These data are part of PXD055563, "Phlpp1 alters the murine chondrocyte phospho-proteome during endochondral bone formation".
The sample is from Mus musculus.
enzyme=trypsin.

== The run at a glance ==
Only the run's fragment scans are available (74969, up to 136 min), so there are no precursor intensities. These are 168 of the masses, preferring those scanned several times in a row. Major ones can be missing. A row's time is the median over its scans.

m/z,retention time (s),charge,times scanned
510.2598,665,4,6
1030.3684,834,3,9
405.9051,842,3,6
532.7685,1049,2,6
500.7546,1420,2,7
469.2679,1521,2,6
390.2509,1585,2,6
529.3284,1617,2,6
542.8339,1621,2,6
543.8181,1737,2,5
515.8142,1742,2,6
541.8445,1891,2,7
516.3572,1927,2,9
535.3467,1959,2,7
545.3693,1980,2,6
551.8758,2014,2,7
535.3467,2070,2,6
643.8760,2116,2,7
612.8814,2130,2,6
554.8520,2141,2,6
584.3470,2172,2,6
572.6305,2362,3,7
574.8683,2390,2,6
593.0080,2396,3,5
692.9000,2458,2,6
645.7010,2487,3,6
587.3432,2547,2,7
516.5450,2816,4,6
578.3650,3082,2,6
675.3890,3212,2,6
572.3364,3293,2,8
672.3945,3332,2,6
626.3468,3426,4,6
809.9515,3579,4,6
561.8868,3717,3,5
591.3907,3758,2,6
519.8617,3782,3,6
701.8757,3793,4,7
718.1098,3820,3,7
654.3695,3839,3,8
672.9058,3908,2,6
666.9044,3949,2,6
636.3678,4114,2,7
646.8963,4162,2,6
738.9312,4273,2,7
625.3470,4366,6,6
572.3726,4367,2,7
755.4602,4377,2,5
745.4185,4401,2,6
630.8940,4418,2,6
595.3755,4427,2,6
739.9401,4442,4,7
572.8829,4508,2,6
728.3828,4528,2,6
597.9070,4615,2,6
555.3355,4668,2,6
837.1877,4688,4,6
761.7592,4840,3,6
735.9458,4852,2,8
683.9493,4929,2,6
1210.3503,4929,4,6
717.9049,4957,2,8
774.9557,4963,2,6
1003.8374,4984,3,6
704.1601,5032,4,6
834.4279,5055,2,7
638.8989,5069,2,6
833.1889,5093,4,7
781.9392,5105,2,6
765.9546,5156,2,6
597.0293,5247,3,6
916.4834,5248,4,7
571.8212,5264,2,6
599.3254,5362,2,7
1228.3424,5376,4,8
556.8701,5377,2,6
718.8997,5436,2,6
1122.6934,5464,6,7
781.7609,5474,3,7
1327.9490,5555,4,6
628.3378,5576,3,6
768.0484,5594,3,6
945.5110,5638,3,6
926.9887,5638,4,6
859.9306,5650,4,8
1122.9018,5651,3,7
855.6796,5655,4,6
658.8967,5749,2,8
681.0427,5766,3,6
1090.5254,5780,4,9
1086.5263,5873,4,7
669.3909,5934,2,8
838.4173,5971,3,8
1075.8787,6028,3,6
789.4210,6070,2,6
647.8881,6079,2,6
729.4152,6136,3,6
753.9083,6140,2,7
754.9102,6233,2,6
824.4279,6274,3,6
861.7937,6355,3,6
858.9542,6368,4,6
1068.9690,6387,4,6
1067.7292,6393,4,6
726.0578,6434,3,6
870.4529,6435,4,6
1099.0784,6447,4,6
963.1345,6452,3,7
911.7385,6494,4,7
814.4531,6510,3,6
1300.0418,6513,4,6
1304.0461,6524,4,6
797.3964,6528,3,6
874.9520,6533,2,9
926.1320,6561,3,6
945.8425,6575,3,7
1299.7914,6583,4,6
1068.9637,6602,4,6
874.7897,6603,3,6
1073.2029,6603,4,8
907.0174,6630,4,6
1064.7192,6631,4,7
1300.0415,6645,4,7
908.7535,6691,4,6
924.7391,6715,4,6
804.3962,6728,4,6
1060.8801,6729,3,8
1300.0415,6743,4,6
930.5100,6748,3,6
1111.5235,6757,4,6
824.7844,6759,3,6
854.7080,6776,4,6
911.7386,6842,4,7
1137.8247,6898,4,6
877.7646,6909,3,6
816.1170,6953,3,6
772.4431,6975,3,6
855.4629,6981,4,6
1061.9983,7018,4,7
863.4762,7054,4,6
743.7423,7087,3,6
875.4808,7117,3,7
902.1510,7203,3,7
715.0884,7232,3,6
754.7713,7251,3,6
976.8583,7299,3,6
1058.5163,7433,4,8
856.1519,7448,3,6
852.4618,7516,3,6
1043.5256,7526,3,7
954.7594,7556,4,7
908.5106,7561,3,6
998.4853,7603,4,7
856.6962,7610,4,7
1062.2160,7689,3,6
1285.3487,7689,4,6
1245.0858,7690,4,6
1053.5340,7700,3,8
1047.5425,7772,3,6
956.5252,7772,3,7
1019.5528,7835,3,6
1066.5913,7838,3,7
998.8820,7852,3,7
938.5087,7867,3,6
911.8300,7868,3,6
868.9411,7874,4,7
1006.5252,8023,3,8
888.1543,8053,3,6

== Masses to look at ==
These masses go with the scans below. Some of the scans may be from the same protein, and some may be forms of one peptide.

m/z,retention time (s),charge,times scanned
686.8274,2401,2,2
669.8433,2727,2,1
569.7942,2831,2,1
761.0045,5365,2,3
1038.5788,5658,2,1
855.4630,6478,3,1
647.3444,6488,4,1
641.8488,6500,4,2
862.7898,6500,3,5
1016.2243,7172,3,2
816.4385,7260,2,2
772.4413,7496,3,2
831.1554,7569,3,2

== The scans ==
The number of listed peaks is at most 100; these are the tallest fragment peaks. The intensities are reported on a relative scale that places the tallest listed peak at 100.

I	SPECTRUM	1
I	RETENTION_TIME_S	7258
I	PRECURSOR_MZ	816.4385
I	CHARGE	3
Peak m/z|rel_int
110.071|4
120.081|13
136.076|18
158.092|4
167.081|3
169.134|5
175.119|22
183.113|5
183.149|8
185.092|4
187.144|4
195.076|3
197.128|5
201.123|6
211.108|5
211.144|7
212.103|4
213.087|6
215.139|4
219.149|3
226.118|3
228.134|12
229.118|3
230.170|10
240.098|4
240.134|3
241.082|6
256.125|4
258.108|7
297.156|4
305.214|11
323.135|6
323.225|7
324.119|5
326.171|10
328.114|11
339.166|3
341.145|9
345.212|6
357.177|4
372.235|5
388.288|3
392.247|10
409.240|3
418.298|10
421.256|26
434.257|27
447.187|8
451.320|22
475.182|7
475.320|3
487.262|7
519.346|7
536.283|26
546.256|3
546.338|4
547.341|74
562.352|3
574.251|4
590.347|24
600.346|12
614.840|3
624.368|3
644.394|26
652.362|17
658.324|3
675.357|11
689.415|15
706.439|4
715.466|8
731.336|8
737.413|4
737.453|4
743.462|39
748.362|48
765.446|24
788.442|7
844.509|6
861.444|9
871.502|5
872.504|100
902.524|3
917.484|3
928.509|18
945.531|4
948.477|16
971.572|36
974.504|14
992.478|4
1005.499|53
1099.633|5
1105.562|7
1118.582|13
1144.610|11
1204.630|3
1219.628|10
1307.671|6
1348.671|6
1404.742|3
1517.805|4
Plausible peptides:
  [+304.2071]-ELPVEVQETLGSIPDDFVR (very high, 99%)
Ion assignments: y1 +R 175.12, y3 +FV 421.26, y4 +D 536.28, y6 +PD 748.36, y7 +I 861.44, y8 +S 948.48, y9 +G 1005.50, y10 +L 1118.58, y11 +T 1219.63, y12 +E 1348.67, b1 +[+304.2071]-E 434.26, b2 +L 547.34, b3 +P 644.39, b4 +V 743.46, b5 +E 872.50, b6 +V 971.57, b7 +Q 1099.63, y1-NH3 158.09, y6-NH3 731.34, a2 519.35, a4 715.47, a5 844.51, PV-CO internal 169.13, SI-H2O internal 183.11, LP-CO internal 183.15, PD-CO internal 185.09, TL-CO internal 187.14, PV internal 197.13, SI internal 201.12, VE-H2O internal 211.11, LP internal 211.14, PD internal 213.09, TL internal 215.14, VQ internal 228.13, VE internal 229.12, QE-H2O internal 240.10, QE internal 258.11, PVE internal 326.17, PDD internal 328.11, EVQ-H2O internal 339.17, EVQ internal 357.18, PDDF internal 475.18, PDDFV internal 574.25, immonium F 120.08, whole tag 305.21
Looks chimeric with: [+304.2071]-GIDVQQVSLVINYDLPTNR (3+, m/z 816.78): b2 475.32, y4 487.26, b3 590.35, y5 600.35, b4 689.42, b6 945.53, y8 992.48, y9 1105.56, y10 1204.63, y12 1404.74

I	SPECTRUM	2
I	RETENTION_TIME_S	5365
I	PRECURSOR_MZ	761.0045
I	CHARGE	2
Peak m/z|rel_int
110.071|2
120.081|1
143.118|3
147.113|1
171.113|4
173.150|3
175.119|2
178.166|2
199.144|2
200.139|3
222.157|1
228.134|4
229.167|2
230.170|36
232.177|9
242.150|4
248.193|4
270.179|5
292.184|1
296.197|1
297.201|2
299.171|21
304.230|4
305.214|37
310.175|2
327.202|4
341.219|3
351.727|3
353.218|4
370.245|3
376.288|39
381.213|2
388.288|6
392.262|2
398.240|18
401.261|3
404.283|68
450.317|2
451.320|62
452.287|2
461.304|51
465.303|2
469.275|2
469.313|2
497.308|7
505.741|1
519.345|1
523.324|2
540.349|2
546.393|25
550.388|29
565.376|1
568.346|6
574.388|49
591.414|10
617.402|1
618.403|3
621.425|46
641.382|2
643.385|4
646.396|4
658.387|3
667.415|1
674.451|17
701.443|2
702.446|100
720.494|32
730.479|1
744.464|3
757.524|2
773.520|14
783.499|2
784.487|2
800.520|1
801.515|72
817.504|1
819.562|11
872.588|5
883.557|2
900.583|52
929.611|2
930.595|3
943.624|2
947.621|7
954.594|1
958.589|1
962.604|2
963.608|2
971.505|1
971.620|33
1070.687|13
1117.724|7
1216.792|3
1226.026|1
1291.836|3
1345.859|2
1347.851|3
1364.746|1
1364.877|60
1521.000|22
Plausible peptides:
  [+304.2071]-VGLQVVAVK[+304.2071] (very high, 99%)
Ion assignments: y1 +K[+304.2071] 451.32, y2 +V 550.39, y3 +A 621.43, y4 +V 720.49, y5 +V 819.56, y6 +Q 947.62, y8 +GL 1117.72, b1 +[+304.2071]-V 404.28, b2 +G 461.30, b3 +L 574.39, b4 +Q 702.45, b5 +V 801.52, b6 +V 900.58, b7 +A 971.62, b8 +V 1070.69, y6-NH3 930.60, b5-H2O 783.50, b5-NH3 784.49, b6-NH3 883.56, b7-NH3 954.59, a1 376.29, a3 546.39, a4 674.45, a5 773.52, a6 872.59, a7 943.62, parent 1521.00, GL-CO internal 143.12, GL internal 171.11, VV internal 199.14, QV-CO internal 200.14, QV internal 228.13, LQ internal 242.15, VVA internal 270.18, GLQ internal 299.17, QVV internal 327.20, LQV internal 341.22, GLQV internal 398.24, whole tag 305.21

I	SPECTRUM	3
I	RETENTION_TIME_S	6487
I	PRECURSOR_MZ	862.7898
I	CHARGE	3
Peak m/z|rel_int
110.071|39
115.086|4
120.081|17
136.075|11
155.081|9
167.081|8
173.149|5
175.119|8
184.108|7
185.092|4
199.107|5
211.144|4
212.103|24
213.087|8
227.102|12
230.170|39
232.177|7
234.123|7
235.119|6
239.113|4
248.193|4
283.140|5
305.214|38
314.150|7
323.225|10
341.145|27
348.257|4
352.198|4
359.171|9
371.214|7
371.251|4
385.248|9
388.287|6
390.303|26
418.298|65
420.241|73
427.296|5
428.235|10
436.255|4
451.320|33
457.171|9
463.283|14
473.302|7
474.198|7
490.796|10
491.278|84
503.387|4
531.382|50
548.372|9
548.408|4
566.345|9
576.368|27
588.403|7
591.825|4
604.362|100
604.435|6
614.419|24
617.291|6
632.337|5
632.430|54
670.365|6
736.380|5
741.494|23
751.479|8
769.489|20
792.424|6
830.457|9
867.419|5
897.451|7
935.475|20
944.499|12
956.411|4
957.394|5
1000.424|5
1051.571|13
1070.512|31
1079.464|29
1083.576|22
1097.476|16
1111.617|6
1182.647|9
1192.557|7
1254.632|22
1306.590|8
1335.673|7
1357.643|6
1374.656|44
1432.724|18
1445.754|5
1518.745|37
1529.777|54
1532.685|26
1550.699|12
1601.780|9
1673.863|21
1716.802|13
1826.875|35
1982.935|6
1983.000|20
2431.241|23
Plausible peptides:
  [+304.2071]-DAIPENLPPLTADFAEDK[+304.2071] with a sodium ion in place of a proton (+21.982 Da) (unlocalised) (high, 90%)
Ion assignments: y1 +K[+304.2071] 451.32, y2 +D 566.35, y9 1335.67, y10 +P 1432.72, y11 +P 1529.78, y15 1983.00, b1 +[+304.2071]-D 420.24, b2 +A 491.28, b3 +I 604.36, b5 +PE 830.46, b6 +N 944.50, b13 1673.86, a2 463.28, a3 576.37, PEN internal 341.15, TAD[+21.9819]F internal 457.17, PPLTAD[+21.9819] internal 617.29, immonium F 120.08, whole tag 305.21

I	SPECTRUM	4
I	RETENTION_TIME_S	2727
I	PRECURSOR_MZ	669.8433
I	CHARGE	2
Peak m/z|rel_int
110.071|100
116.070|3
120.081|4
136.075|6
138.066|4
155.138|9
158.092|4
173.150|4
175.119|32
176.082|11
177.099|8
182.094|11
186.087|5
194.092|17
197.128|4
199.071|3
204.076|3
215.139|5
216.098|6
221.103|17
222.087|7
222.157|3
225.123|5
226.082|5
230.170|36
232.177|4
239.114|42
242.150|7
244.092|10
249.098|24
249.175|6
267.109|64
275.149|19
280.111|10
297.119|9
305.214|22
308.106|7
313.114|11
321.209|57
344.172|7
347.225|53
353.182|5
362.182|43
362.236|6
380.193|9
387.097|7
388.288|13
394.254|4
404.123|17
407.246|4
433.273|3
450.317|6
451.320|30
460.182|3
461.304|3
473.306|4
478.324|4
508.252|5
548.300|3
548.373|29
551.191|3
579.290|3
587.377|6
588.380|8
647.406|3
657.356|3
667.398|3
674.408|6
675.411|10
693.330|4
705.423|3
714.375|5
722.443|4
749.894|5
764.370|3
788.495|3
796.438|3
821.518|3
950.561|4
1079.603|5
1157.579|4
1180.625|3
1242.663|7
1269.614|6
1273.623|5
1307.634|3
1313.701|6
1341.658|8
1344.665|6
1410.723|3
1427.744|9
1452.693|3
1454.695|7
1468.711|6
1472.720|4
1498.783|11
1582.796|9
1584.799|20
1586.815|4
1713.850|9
Plausible peptides:
  NEC[+57.0215]FLSHK[+304.2071] (moderate, 75%)
Ion assignments: y1 +K[+304.2071] 451.32, y2 +H 588.38, y3 +S 675.41, y4 +L 788.50, y6²⁺ +C[+57.0215]F 548.30, b2 +NE 244.09, b3 +C[+57.0215] 404.12, b4 +F 551.19, b2-H2O 226.08, b3-NH3 387.10, a2 216.10, immonium H 110.07, immonium F 120.08, whole tag 305.21

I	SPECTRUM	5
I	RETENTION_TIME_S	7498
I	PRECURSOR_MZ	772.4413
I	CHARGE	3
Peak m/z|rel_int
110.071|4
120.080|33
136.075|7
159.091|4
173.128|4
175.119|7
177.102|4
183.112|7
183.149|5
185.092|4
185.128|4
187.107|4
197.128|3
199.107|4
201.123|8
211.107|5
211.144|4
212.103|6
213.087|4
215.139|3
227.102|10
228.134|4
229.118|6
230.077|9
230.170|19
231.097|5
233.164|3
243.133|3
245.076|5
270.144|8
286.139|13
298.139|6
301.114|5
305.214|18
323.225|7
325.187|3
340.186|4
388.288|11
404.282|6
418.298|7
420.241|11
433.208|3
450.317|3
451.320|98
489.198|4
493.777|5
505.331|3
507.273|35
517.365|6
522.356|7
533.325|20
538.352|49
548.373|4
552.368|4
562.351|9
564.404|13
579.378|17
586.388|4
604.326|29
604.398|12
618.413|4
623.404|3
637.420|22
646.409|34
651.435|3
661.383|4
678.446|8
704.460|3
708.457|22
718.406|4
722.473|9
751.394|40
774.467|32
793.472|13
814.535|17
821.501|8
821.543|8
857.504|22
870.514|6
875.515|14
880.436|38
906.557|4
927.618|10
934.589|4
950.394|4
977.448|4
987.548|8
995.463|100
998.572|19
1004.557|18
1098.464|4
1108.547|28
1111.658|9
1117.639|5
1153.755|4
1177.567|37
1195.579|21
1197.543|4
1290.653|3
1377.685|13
Plausible peptides:
  [+304.2071]-SDPFEDLSLSVLAVSK[+304.2071] (very high, 98%)
Ion assignments: y1 +K[+304.2071] 451.32, y2 +S 538.35, y3 +V 637.42, y4 +A 708.46, y5 +L 821.54, b2 +[+304.2071]-SD 507.27, b3 +P 604.33, b4 +F 751.39, b5 +E 880.44, b6 +D 995.46, b7 +L 1108.55, b8 +S 1195.58, b6-H2O 977.45, b8-H2O 1177.57, b9-H2O 1290.65, b10-H2O 1377.69, LS-CO internal 173.13, LS-H2O internal 183.11, DP-CO internal 185.09, LA internal 185.13, SV internal 187.11, LS internal 201.12, DP internal 213.09, DL internal 229.12, ED internal 245.08, DPFE internal 489.20, immonium F 120.08, whole tag 305.21
Looks chimeric with: [+304.2071]-VLSPILLNNILPTTAK[+304.2071] (3+, m/z 772.49): b2 517.37, y2 522.36, b3 604.40, y3 623.40, b5 814.54, y5 821.50, b6 927.62, y6 934.59

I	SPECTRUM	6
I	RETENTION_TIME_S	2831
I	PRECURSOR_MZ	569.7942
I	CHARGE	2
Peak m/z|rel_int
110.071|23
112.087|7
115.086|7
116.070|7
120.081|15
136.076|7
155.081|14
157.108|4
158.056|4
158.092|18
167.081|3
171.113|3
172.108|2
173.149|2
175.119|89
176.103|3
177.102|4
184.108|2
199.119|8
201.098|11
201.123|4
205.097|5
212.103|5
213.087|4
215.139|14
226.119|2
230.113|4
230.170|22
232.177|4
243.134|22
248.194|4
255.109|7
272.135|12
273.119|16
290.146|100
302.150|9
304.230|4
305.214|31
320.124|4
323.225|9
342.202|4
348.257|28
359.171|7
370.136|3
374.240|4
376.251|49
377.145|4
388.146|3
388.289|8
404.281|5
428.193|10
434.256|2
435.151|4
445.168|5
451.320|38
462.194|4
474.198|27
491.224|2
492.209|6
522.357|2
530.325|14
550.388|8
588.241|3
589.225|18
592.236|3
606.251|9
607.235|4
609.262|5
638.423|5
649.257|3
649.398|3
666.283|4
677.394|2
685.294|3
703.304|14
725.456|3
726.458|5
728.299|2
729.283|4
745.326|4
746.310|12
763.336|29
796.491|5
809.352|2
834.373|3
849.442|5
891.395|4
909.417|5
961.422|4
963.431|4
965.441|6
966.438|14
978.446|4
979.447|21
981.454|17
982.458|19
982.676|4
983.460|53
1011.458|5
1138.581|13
Plausible peptides:
  [+304.2071]-APGFGDN[+0.9840]R (very high, 99%)
Ion assignments: y1 +R 175.12, y2 +N[+0.9840] 290.15, y4 +GD 462.19, y5 +F 609.26, y6 +G 666.28, y7 +P 763.34, b1 +[+304.2071]-A 376.25, b3 +PG 530.33, b4 +F 677.39, b6 +GD 849.44, y1-H2O 157.11, y1-NH3 158.09, y2-H2O 272.14, y2-NH3 273.12, y3-NH3 388.15, y4-NH3 445.17, y5-NH3 592.24, y6-NH3 649.26, y7-H2O 745.33, y7-NH3 746.31, a1 348.26, a4 649.40, parent 1138.58, PGF internal 302.15, FGD internal 320.12, PGFG internal 359.17, GFGD internal 377.15, FGDN[+0.9840] internal 435.15, PGFGD internal 474.20, PGFGDN[+0.9840] internal 589.23, immonium R-NH3 112.09, immonium F 120.08, whole tag 305.21

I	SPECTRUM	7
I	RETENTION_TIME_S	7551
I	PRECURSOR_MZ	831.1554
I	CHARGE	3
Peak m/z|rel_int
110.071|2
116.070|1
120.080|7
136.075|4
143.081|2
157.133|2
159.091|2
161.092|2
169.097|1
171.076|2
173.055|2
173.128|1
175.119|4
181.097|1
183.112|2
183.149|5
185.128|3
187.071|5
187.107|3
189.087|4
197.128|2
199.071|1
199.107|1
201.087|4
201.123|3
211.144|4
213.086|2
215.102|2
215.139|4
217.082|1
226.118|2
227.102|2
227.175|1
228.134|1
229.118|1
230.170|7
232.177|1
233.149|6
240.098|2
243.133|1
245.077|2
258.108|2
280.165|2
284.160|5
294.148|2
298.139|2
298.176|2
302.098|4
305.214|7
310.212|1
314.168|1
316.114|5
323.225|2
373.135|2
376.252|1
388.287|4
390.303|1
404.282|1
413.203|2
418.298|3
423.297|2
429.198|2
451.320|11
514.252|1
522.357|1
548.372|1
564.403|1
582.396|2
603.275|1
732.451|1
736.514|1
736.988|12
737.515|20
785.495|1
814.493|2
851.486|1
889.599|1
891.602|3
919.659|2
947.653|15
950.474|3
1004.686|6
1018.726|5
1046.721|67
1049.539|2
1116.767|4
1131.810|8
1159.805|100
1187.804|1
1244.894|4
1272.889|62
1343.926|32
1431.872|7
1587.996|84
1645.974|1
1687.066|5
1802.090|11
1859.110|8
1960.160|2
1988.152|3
Plausible peptides:
  [+304.2071]-K[+304.2071]PLVIIAEDVDGEALSTL (very high, 99%)
Ion assignments: y2 +TL 233.15, b1 +[+304.2071]-K[+304.2071] 737.52, b3 +PL 947.65, b4 +V 1046.72, b5 +I 1159.81, b6 +I 1272.89, b7 +A 1343.93, b8²⁺ +E 736.99, b9 +D 1588.00, b10 +V 1687.07, b11 +D 1802.09, b12 +G 1859.11, b13 +E 1988.15, y2-H2O 215.14, b9-H2O²⁺ 785.50, a3 919.66, a4 1018.73, a5 1131.81, a6 1244.89, a13 1960.16, IA-CO internal 157.13, ST-CO internal 161.09, ST-H2O internal 171.08, DG internal 173.06, LS-CO internal 173.13, LS-H2O internal 183.11, PL-CO internal 183.15, IA internal 185.13, GE internal 187.07, DV-CO internal 187.11, ST internal 189.09, AE internal 201.09, LS internal 201.12, PL internal 211.14, DV internal 215.10, ED-CO internal 217.08, II internal 227.18, GEA-H2O internal 240.10, ED internal 245.08, GEA internal 258.11, DGE internal 302.10, PLV internal 310.21, IAE internal 314.17, AED internal 316.11, DGEA internal 373.14, PLVI internal 423.30, IAED internal 429.20, whole tag 305.21

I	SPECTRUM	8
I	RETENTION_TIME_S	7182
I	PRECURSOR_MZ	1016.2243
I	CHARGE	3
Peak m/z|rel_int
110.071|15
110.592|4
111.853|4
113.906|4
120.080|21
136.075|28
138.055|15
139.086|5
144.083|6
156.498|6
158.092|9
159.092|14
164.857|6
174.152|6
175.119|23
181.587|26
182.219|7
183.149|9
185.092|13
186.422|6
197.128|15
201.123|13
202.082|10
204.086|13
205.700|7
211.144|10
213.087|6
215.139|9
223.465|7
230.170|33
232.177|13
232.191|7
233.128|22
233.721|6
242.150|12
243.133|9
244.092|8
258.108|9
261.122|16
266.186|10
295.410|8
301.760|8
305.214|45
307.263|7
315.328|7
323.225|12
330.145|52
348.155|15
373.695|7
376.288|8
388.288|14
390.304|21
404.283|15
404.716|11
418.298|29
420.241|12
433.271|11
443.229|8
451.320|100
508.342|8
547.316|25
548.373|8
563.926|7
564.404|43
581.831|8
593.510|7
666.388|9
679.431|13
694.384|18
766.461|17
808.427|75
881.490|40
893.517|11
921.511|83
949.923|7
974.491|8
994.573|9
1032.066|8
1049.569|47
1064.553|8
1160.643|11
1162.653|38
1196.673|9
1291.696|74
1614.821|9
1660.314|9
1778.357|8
Plausible peptides: no peptide assigned

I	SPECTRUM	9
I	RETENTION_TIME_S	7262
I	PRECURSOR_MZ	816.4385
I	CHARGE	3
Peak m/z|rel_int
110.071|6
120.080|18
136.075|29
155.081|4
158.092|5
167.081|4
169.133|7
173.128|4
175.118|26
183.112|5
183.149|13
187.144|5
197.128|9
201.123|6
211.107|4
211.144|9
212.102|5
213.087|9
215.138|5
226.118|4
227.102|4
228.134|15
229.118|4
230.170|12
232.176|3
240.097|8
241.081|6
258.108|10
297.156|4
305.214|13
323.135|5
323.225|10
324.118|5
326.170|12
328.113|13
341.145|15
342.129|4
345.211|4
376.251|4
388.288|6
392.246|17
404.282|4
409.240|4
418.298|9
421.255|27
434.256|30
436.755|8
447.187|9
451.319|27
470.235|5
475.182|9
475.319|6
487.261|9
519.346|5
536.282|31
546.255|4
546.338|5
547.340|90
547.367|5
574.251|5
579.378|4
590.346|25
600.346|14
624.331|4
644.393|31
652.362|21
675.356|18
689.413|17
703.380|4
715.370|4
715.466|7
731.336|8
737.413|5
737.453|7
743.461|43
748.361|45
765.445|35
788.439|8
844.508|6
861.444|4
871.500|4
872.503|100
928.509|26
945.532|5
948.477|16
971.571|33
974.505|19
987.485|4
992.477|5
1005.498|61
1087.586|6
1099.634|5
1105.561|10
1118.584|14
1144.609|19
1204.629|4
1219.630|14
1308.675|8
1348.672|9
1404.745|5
Same precursor as scan 1 and at about the same time. Recurring here: that scan's y4, y6, y7, y8, y9, y10, y11 and y12.
Plausible peptides:
  [+304.2071]-ELPVEVQETLGSIPDDFVR (very high, 99%)
Ion assignments: y1 +R 175.12, y3 +FV 421.26, y4 +D 536.28, y6 +PD 748.36, y7 +I 861.44, y8 +S 948.48, y9 +G 1005.50, y10 +L 1118.58, y11 +T 1219.63, y12 +E 1348.67, b1 +[+304.2071]-E 434.26, b2 +L 547.34, b3 +P 644.39, b4 +V 743.46, b5 +E 872.50, b6 +V 971.57, b7 +Q 1099.63, y1-NH3 158.09, y6-NH3 731.34, y9-H2O 987.49, a2 519.35, a4 715.47, a5 844.51, PV-CO internal 169.13, SI-CO internal 173.13, SI-H2O internal 183.11, LP-CO internal 183.15, TL-CO internal 187.14, PV internal 197.13, SI internal 201.12, VE-H2O internal 211.11, LP internal 211.14, PD internal 213.09, TL internal 215.14, VQ internal 228.13, VE internal 229.12, QE-H2O internal 240.10, QE internal 258.11, PVE internal 326.17, PDD internal 328.11, PDDF internal 475.18, PDDFV internal 574.25, immonium F 120.08, whole tag 305.21
Looks chimeric with: [+304.2071]-GIDVQQVSLVINYDLPTNR (3+, m/z 816.78): b2 475.32, y4 487.26, b3 590.35, y5 600.35, b4 689.41, y6 715.37, b6 945.53, y8 992.48, y9 1105.56, y10 1204.63, y12 1404.75

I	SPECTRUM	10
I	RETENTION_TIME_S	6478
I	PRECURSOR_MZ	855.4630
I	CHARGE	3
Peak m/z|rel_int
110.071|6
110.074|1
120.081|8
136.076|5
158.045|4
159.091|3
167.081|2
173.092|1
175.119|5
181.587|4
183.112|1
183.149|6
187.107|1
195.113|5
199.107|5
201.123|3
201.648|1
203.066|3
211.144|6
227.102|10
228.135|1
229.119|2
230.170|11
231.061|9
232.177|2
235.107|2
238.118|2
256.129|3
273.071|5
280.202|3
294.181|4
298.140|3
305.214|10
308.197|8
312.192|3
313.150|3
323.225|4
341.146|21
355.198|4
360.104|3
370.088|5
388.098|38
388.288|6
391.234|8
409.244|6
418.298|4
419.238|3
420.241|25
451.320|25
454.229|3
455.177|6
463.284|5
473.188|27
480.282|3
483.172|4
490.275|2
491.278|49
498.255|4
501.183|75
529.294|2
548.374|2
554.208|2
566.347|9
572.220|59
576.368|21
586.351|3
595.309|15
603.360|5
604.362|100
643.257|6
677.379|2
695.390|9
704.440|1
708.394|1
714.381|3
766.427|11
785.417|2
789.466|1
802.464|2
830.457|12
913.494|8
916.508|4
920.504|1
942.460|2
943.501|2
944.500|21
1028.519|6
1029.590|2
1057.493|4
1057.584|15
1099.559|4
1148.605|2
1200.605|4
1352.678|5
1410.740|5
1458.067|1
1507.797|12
Relative to scan 3, the neutral mass is about 21.98 Da lighter. The peaks in common include that scan's b1, b2, b3, b5, b6, y1 and y2. Shifted by that mass: that scan's y10 to 1410.74, y11 to 1507.80.
Plausible peptides:
  [+304.2071]-DAIPENLPPLTADFAEDK[+304.2071] (very high, 99%)
Ion assignments: y1 +K[+304.2071] 451.32, y2 +D 566.35, y3 +E 695.39, y4 +A 766.43, y5 +F 913.49, y6 +D 1028.52, y7 +A 1099.56, y8 +T 1200.61, y10 +PL 1410.74, y11 +P 1507.80, b1 +[+304.2071]-D 420.24, b2 +A 491.28, b3 +I 604.36, b5 +PE 830.46, b6 +N 944.50, b7 +L 1057.58, y3-H2O 677.38, b3-H2O 586.35, a2 463.28, a3 576.37, a5 802.46, a6 916.51, a7 1029.59, TA internal 173.09, IP-CO internal 183.15, PP internal 195.11, PE-CO internal 199.11, IP internal 211.14, PE internal 227.10, NL internal 228.14, PLT-H2O internal 294.18, LPP internal 308.20, PLT internal 312.19, PEN internal 341.15, PPLT internal 409.24, IPEN internal 454.23, PPLTA internal 480.28, PLTAD internal 498.26, PPLTAD internal 595.31, immonium F 120.08, whole tag 305.21

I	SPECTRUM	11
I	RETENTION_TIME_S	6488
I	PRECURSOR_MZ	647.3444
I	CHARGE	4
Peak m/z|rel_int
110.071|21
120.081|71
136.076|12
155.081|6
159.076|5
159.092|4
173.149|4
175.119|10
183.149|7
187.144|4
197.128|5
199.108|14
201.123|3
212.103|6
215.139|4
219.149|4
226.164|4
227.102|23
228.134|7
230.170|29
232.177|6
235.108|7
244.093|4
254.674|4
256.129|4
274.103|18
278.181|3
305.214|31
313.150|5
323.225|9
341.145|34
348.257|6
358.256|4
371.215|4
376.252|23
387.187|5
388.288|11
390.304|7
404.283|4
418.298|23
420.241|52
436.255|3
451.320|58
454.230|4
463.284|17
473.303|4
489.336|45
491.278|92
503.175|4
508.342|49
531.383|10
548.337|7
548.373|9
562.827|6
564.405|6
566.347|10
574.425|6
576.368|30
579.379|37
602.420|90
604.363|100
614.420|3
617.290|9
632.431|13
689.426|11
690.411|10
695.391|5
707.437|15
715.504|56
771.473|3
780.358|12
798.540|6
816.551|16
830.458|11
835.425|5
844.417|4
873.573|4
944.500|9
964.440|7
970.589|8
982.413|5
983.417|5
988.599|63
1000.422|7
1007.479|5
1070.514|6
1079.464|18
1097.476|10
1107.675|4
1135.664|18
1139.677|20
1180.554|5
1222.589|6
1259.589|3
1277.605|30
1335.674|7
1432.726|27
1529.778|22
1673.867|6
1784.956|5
The same neutral mass as scan 3, in a different charge state and at about the same time. The peaks in common include scan 3's b5, b6, b13, y1, y2, y9, y10 and y11.
Plausible peptides:
  [+304.2071]-DAIPENLPPLTADFAEDK[+304.2071] with a sodium ion in place of a proton (+21.982 Da); the site is not settled (high, 90%)
Ion assignments: y1 +K[+304.2071] 451.32, y1²⁺ 226.16, y2 +D 566.35, y3 +E 695.39, y8 1222.59, y9 +L 1335.67, y10 +P 1432.73, y11 +P 1529.78, b1 +[+304.2071]-D 420.24, b2 +A 491.28, b3 +I 604.36, b5 +PE 830.46, b6 +N 944.50, b13 1673.87, y2-H2O 548.34, a2 463.28, a3 576.37, PEN internal 341.15, IPEN internal 454.23, PPLTAD[+21.9819] internal 617.29, immonium F 120.08, whole tag 305.21

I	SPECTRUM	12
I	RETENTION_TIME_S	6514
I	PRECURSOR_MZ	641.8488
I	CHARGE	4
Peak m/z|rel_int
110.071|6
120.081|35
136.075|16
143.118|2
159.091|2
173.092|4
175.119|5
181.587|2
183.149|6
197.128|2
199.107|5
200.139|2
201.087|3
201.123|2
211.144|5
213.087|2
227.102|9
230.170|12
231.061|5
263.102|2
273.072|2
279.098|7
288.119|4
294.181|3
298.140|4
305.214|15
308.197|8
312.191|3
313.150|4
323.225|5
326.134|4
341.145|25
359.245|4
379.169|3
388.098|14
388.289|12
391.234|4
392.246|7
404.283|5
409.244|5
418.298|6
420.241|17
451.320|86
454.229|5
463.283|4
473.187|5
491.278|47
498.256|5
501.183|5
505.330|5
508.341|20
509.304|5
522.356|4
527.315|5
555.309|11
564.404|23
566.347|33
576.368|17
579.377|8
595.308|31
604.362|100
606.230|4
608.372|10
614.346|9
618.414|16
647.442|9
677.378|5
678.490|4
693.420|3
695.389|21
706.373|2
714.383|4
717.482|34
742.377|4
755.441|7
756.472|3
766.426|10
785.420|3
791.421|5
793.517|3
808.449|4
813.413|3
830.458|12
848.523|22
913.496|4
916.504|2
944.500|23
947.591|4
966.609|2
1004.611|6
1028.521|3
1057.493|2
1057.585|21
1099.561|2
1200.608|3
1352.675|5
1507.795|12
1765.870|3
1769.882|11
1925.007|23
Same neutral mass as scan 10, in a different charge state. Recurring here: scan 10's y2, y3, y4, y5, y6, y7, y8 and y11.
Plausible peptides:
  [+304.2071]-DAIPENLPPLTADFAEDK[+304.2071] (very high, 99%)
Ion assignments: y1 +K[+304.2071] 451.32, y2 +D 566.35, y3 +E 695.39, y4 +A 766.43, y5 +F 913.50, y6 +D 1028.52, y7 +A 1099.56, y8 +T 1200.61, y11 +PPL 1507.80, b1 +[+304.2071]-D 420.24, b2 +A 491.28, b3 +I 604.36, b5 +PE 830.46, b6 +N 944.50, b7 +L 1057.59, y3-H2O 677.38, a1 392.25, a2 463.28, a3 576.37, a6 916.50, TA internal 173.09, IP-CO internal 183.15, PE-CO internal 199.11, AE internal 201.09, IP internal 211.14, PE internal 227.10, DF internal 263.10, TAD internal 288.12, PLT-H2O internal 294.18, LPP internal 308.20, PLT internal 312.19, PEN internal 341.15, PPLT internal 409.24, IPEN internal 454.23, PLTAD internal 498.26, PPLTAD internal 595.31, immonium F 120.08, whole tag 305.21

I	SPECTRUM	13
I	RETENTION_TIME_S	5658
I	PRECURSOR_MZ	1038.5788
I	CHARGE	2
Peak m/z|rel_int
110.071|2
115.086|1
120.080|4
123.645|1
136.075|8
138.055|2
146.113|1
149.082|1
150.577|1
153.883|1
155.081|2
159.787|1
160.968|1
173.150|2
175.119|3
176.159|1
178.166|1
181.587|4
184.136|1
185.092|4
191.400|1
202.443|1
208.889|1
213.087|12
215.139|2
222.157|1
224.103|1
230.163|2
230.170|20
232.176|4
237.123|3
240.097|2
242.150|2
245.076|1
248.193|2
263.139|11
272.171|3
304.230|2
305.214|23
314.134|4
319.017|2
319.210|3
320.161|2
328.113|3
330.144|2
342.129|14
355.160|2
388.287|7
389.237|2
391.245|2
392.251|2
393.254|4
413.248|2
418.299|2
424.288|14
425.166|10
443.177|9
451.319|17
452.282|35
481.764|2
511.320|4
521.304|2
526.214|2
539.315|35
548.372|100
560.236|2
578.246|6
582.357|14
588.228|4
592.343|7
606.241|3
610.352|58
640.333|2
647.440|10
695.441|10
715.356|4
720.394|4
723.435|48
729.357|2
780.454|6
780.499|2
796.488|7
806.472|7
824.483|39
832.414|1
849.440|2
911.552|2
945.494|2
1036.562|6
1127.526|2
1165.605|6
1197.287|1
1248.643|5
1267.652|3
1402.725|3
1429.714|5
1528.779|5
Plausible peptides:
  [+304.2071]-FSALTPDETYVPK[+304.2071] (very high, 99%)
Ion assignments: y1 +K[+304.2071] 451.32, y2 +P 548.37, y3 +V 647.44, y5 +TY 911.55, b1 +[+304.2071]-F 452.28, b2 +S 539.32, b3 +A 610.35, b4 +L 723.44, b5 +T 824.48, b7 +PD 1036.56, b8 +E 1165.61, b10 +TY 1429.71, b11 +V 1528.78, b2-H2O 521.30, b3-H2O 592.34, b5-H2O 806.47, b9-H2O 1248.64, a1 424.29, a2 511.32, a3 582.36, a4 695.44, a5 796.49, PD-CO internal 185.09, PD internal 213.09, LT internal 215.14, DE internal 245.08, YV internal 263.14, TPD internal 314.13, PDE internal 342.13, TPDE internal 443.18, PDETY internal 606.24, immonium F 120.08, immonium Y 136.08, whole tag 305.21

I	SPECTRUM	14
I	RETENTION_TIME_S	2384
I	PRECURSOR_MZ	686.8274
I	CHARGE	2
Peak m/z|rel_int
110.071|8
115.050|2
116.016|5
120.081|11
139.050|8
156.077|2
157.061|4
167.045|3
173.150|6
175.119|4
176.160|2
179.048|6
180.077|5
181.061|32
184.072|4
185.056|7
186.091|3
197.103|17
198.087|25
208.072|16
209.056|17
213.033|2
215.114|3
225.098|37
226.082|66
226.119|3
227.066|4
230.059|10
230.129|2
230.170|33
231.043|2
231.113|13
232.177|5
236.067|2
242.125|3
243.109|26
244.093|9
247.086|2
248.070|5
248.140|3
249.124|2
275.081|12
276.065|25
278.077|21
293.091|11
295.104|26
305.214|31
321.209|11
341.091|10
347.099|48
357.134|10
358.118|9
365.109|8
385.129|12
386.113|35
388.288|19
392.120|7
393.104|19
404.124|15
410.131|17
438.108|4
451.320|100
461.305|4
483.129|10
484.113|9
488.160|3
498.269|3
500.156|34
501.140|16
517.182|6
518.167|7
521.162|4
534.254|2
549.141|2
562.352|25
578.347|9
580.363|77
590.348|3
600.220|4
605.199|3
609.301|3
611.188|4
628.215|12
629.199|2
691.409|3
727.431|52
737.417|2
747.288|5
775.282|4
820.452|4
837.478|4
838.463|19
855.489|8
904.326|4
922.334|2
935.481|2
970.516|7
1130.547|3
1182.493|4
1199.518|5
Plausible peptides:
  QNC[+57.0215]DQFEK[+304.2071] (very high, 99%)
Ion assignments: y1 +K[+304.2071] 451.32, y2 +E 580.36, y3 +F 727.43, y4 +Q 855.49, y5 +D 970.52, y6 +C[+57.0215] 1130.55, b2 +QN 243.11, b4 +C[+57.0215]D 518.17, b7 +QFE 922.33, y2-H2O 562.35, y4-H2O 837.48, y4-NH3 838.46, b2-H2O 225.10, b2-NH3 226.08, b3-H2O 385.13, b3-NH3 386.11, b4-H2O 500.16, b4-NH3 501.14, b5-H2O 628.22, b5-NH3 629.20, b6-H2O 775.28, b7-H2O 904.33, a2 215.11, DQ internal 244.09, NC[+57.0215]-CO internal 247.09, C[+57.0215]D-CO internal 248.07, NC[+57.0215] internal 275.08, C[+57.0215]D internal 276.07, C[+57.0215]DQ internal 404.12, immonium F 120.08, whole tag 305.21

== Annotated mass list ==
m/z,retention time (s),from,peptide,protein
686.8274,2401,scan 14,QNC[+57.0215]DQFEK[+304.2071],"ALB of Bos taurus, a contaminant"
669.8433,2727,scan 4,NEC[+57.0215]FLSHK[+304.2071] (uncertain),"ALB of Bos taurus, a contaminant, if the peptide is right"
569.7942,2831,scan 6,[+304.2071]-APGFGDN[+0.9840]R,Hspd1
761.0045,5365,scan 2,[+304.2071]-VGLQVVAVK[+304.2071],Hspd1
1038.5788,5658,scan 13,[+304.2071]-FSALTPDETYVPK[+304.2071],"ALB of Bos taurus, a contaminant"
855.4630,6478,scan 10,[+304.2071]-DAIPENLPPLTADFAEDK[+304.2071],"ALB of Bos taurus, a contaminant"
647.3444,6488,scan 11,"[+304.2071]-DAIPENLPPLTADFAEDK[+304.2071] and a sodium ion in place of a proton (+21.982 Da), position not fixed by the fragments","ALB of Bos taurus, a contaminant"
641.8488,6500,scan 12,[+304.2071]-DAIPENLPPLTADFAEDK[+304.2071],"ALB of Bos taurus, a contaminant"
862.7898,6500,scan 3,[+304.2071]-DAIPENLPPLTADFAEDK[+304.2071] with a sodium ion in place of a proton (+21.982 Da); the site is not settled,"ALB of Bos taurus, a contaminant"
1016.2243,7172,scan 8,not assigned,-
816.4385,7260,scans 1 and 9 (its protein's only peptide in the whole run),[+304.2071]-ELPVEVQETLGSIPDDFVR,Ern1 (rests on one peptide)
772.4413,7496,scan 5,[+304.2071]-SDPFEDLSLSVLAVSK[+304.2071],Synj1
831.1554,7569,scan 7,[+304.2071]-K[+304.2071]PLVIIAEDVDGEALSTL,Hspd1

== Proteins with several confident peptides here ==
- Scans 2, 6 and 7: 3 peptides of 60 kDa heat shock protein, mitochondrial (Hspd1, P63038). These scans cover residues 269-286 and 293-309 of its 573 residues.
- Scans 3, 10, 11, 12, 13 and 14: 3 peptides of Albumin (ALB, P02769, Bos taurus), a common contaminant. These scans cover residues 319-336, 413-420 and 511-523 of its 607 residues. Scan 4 may belong here too.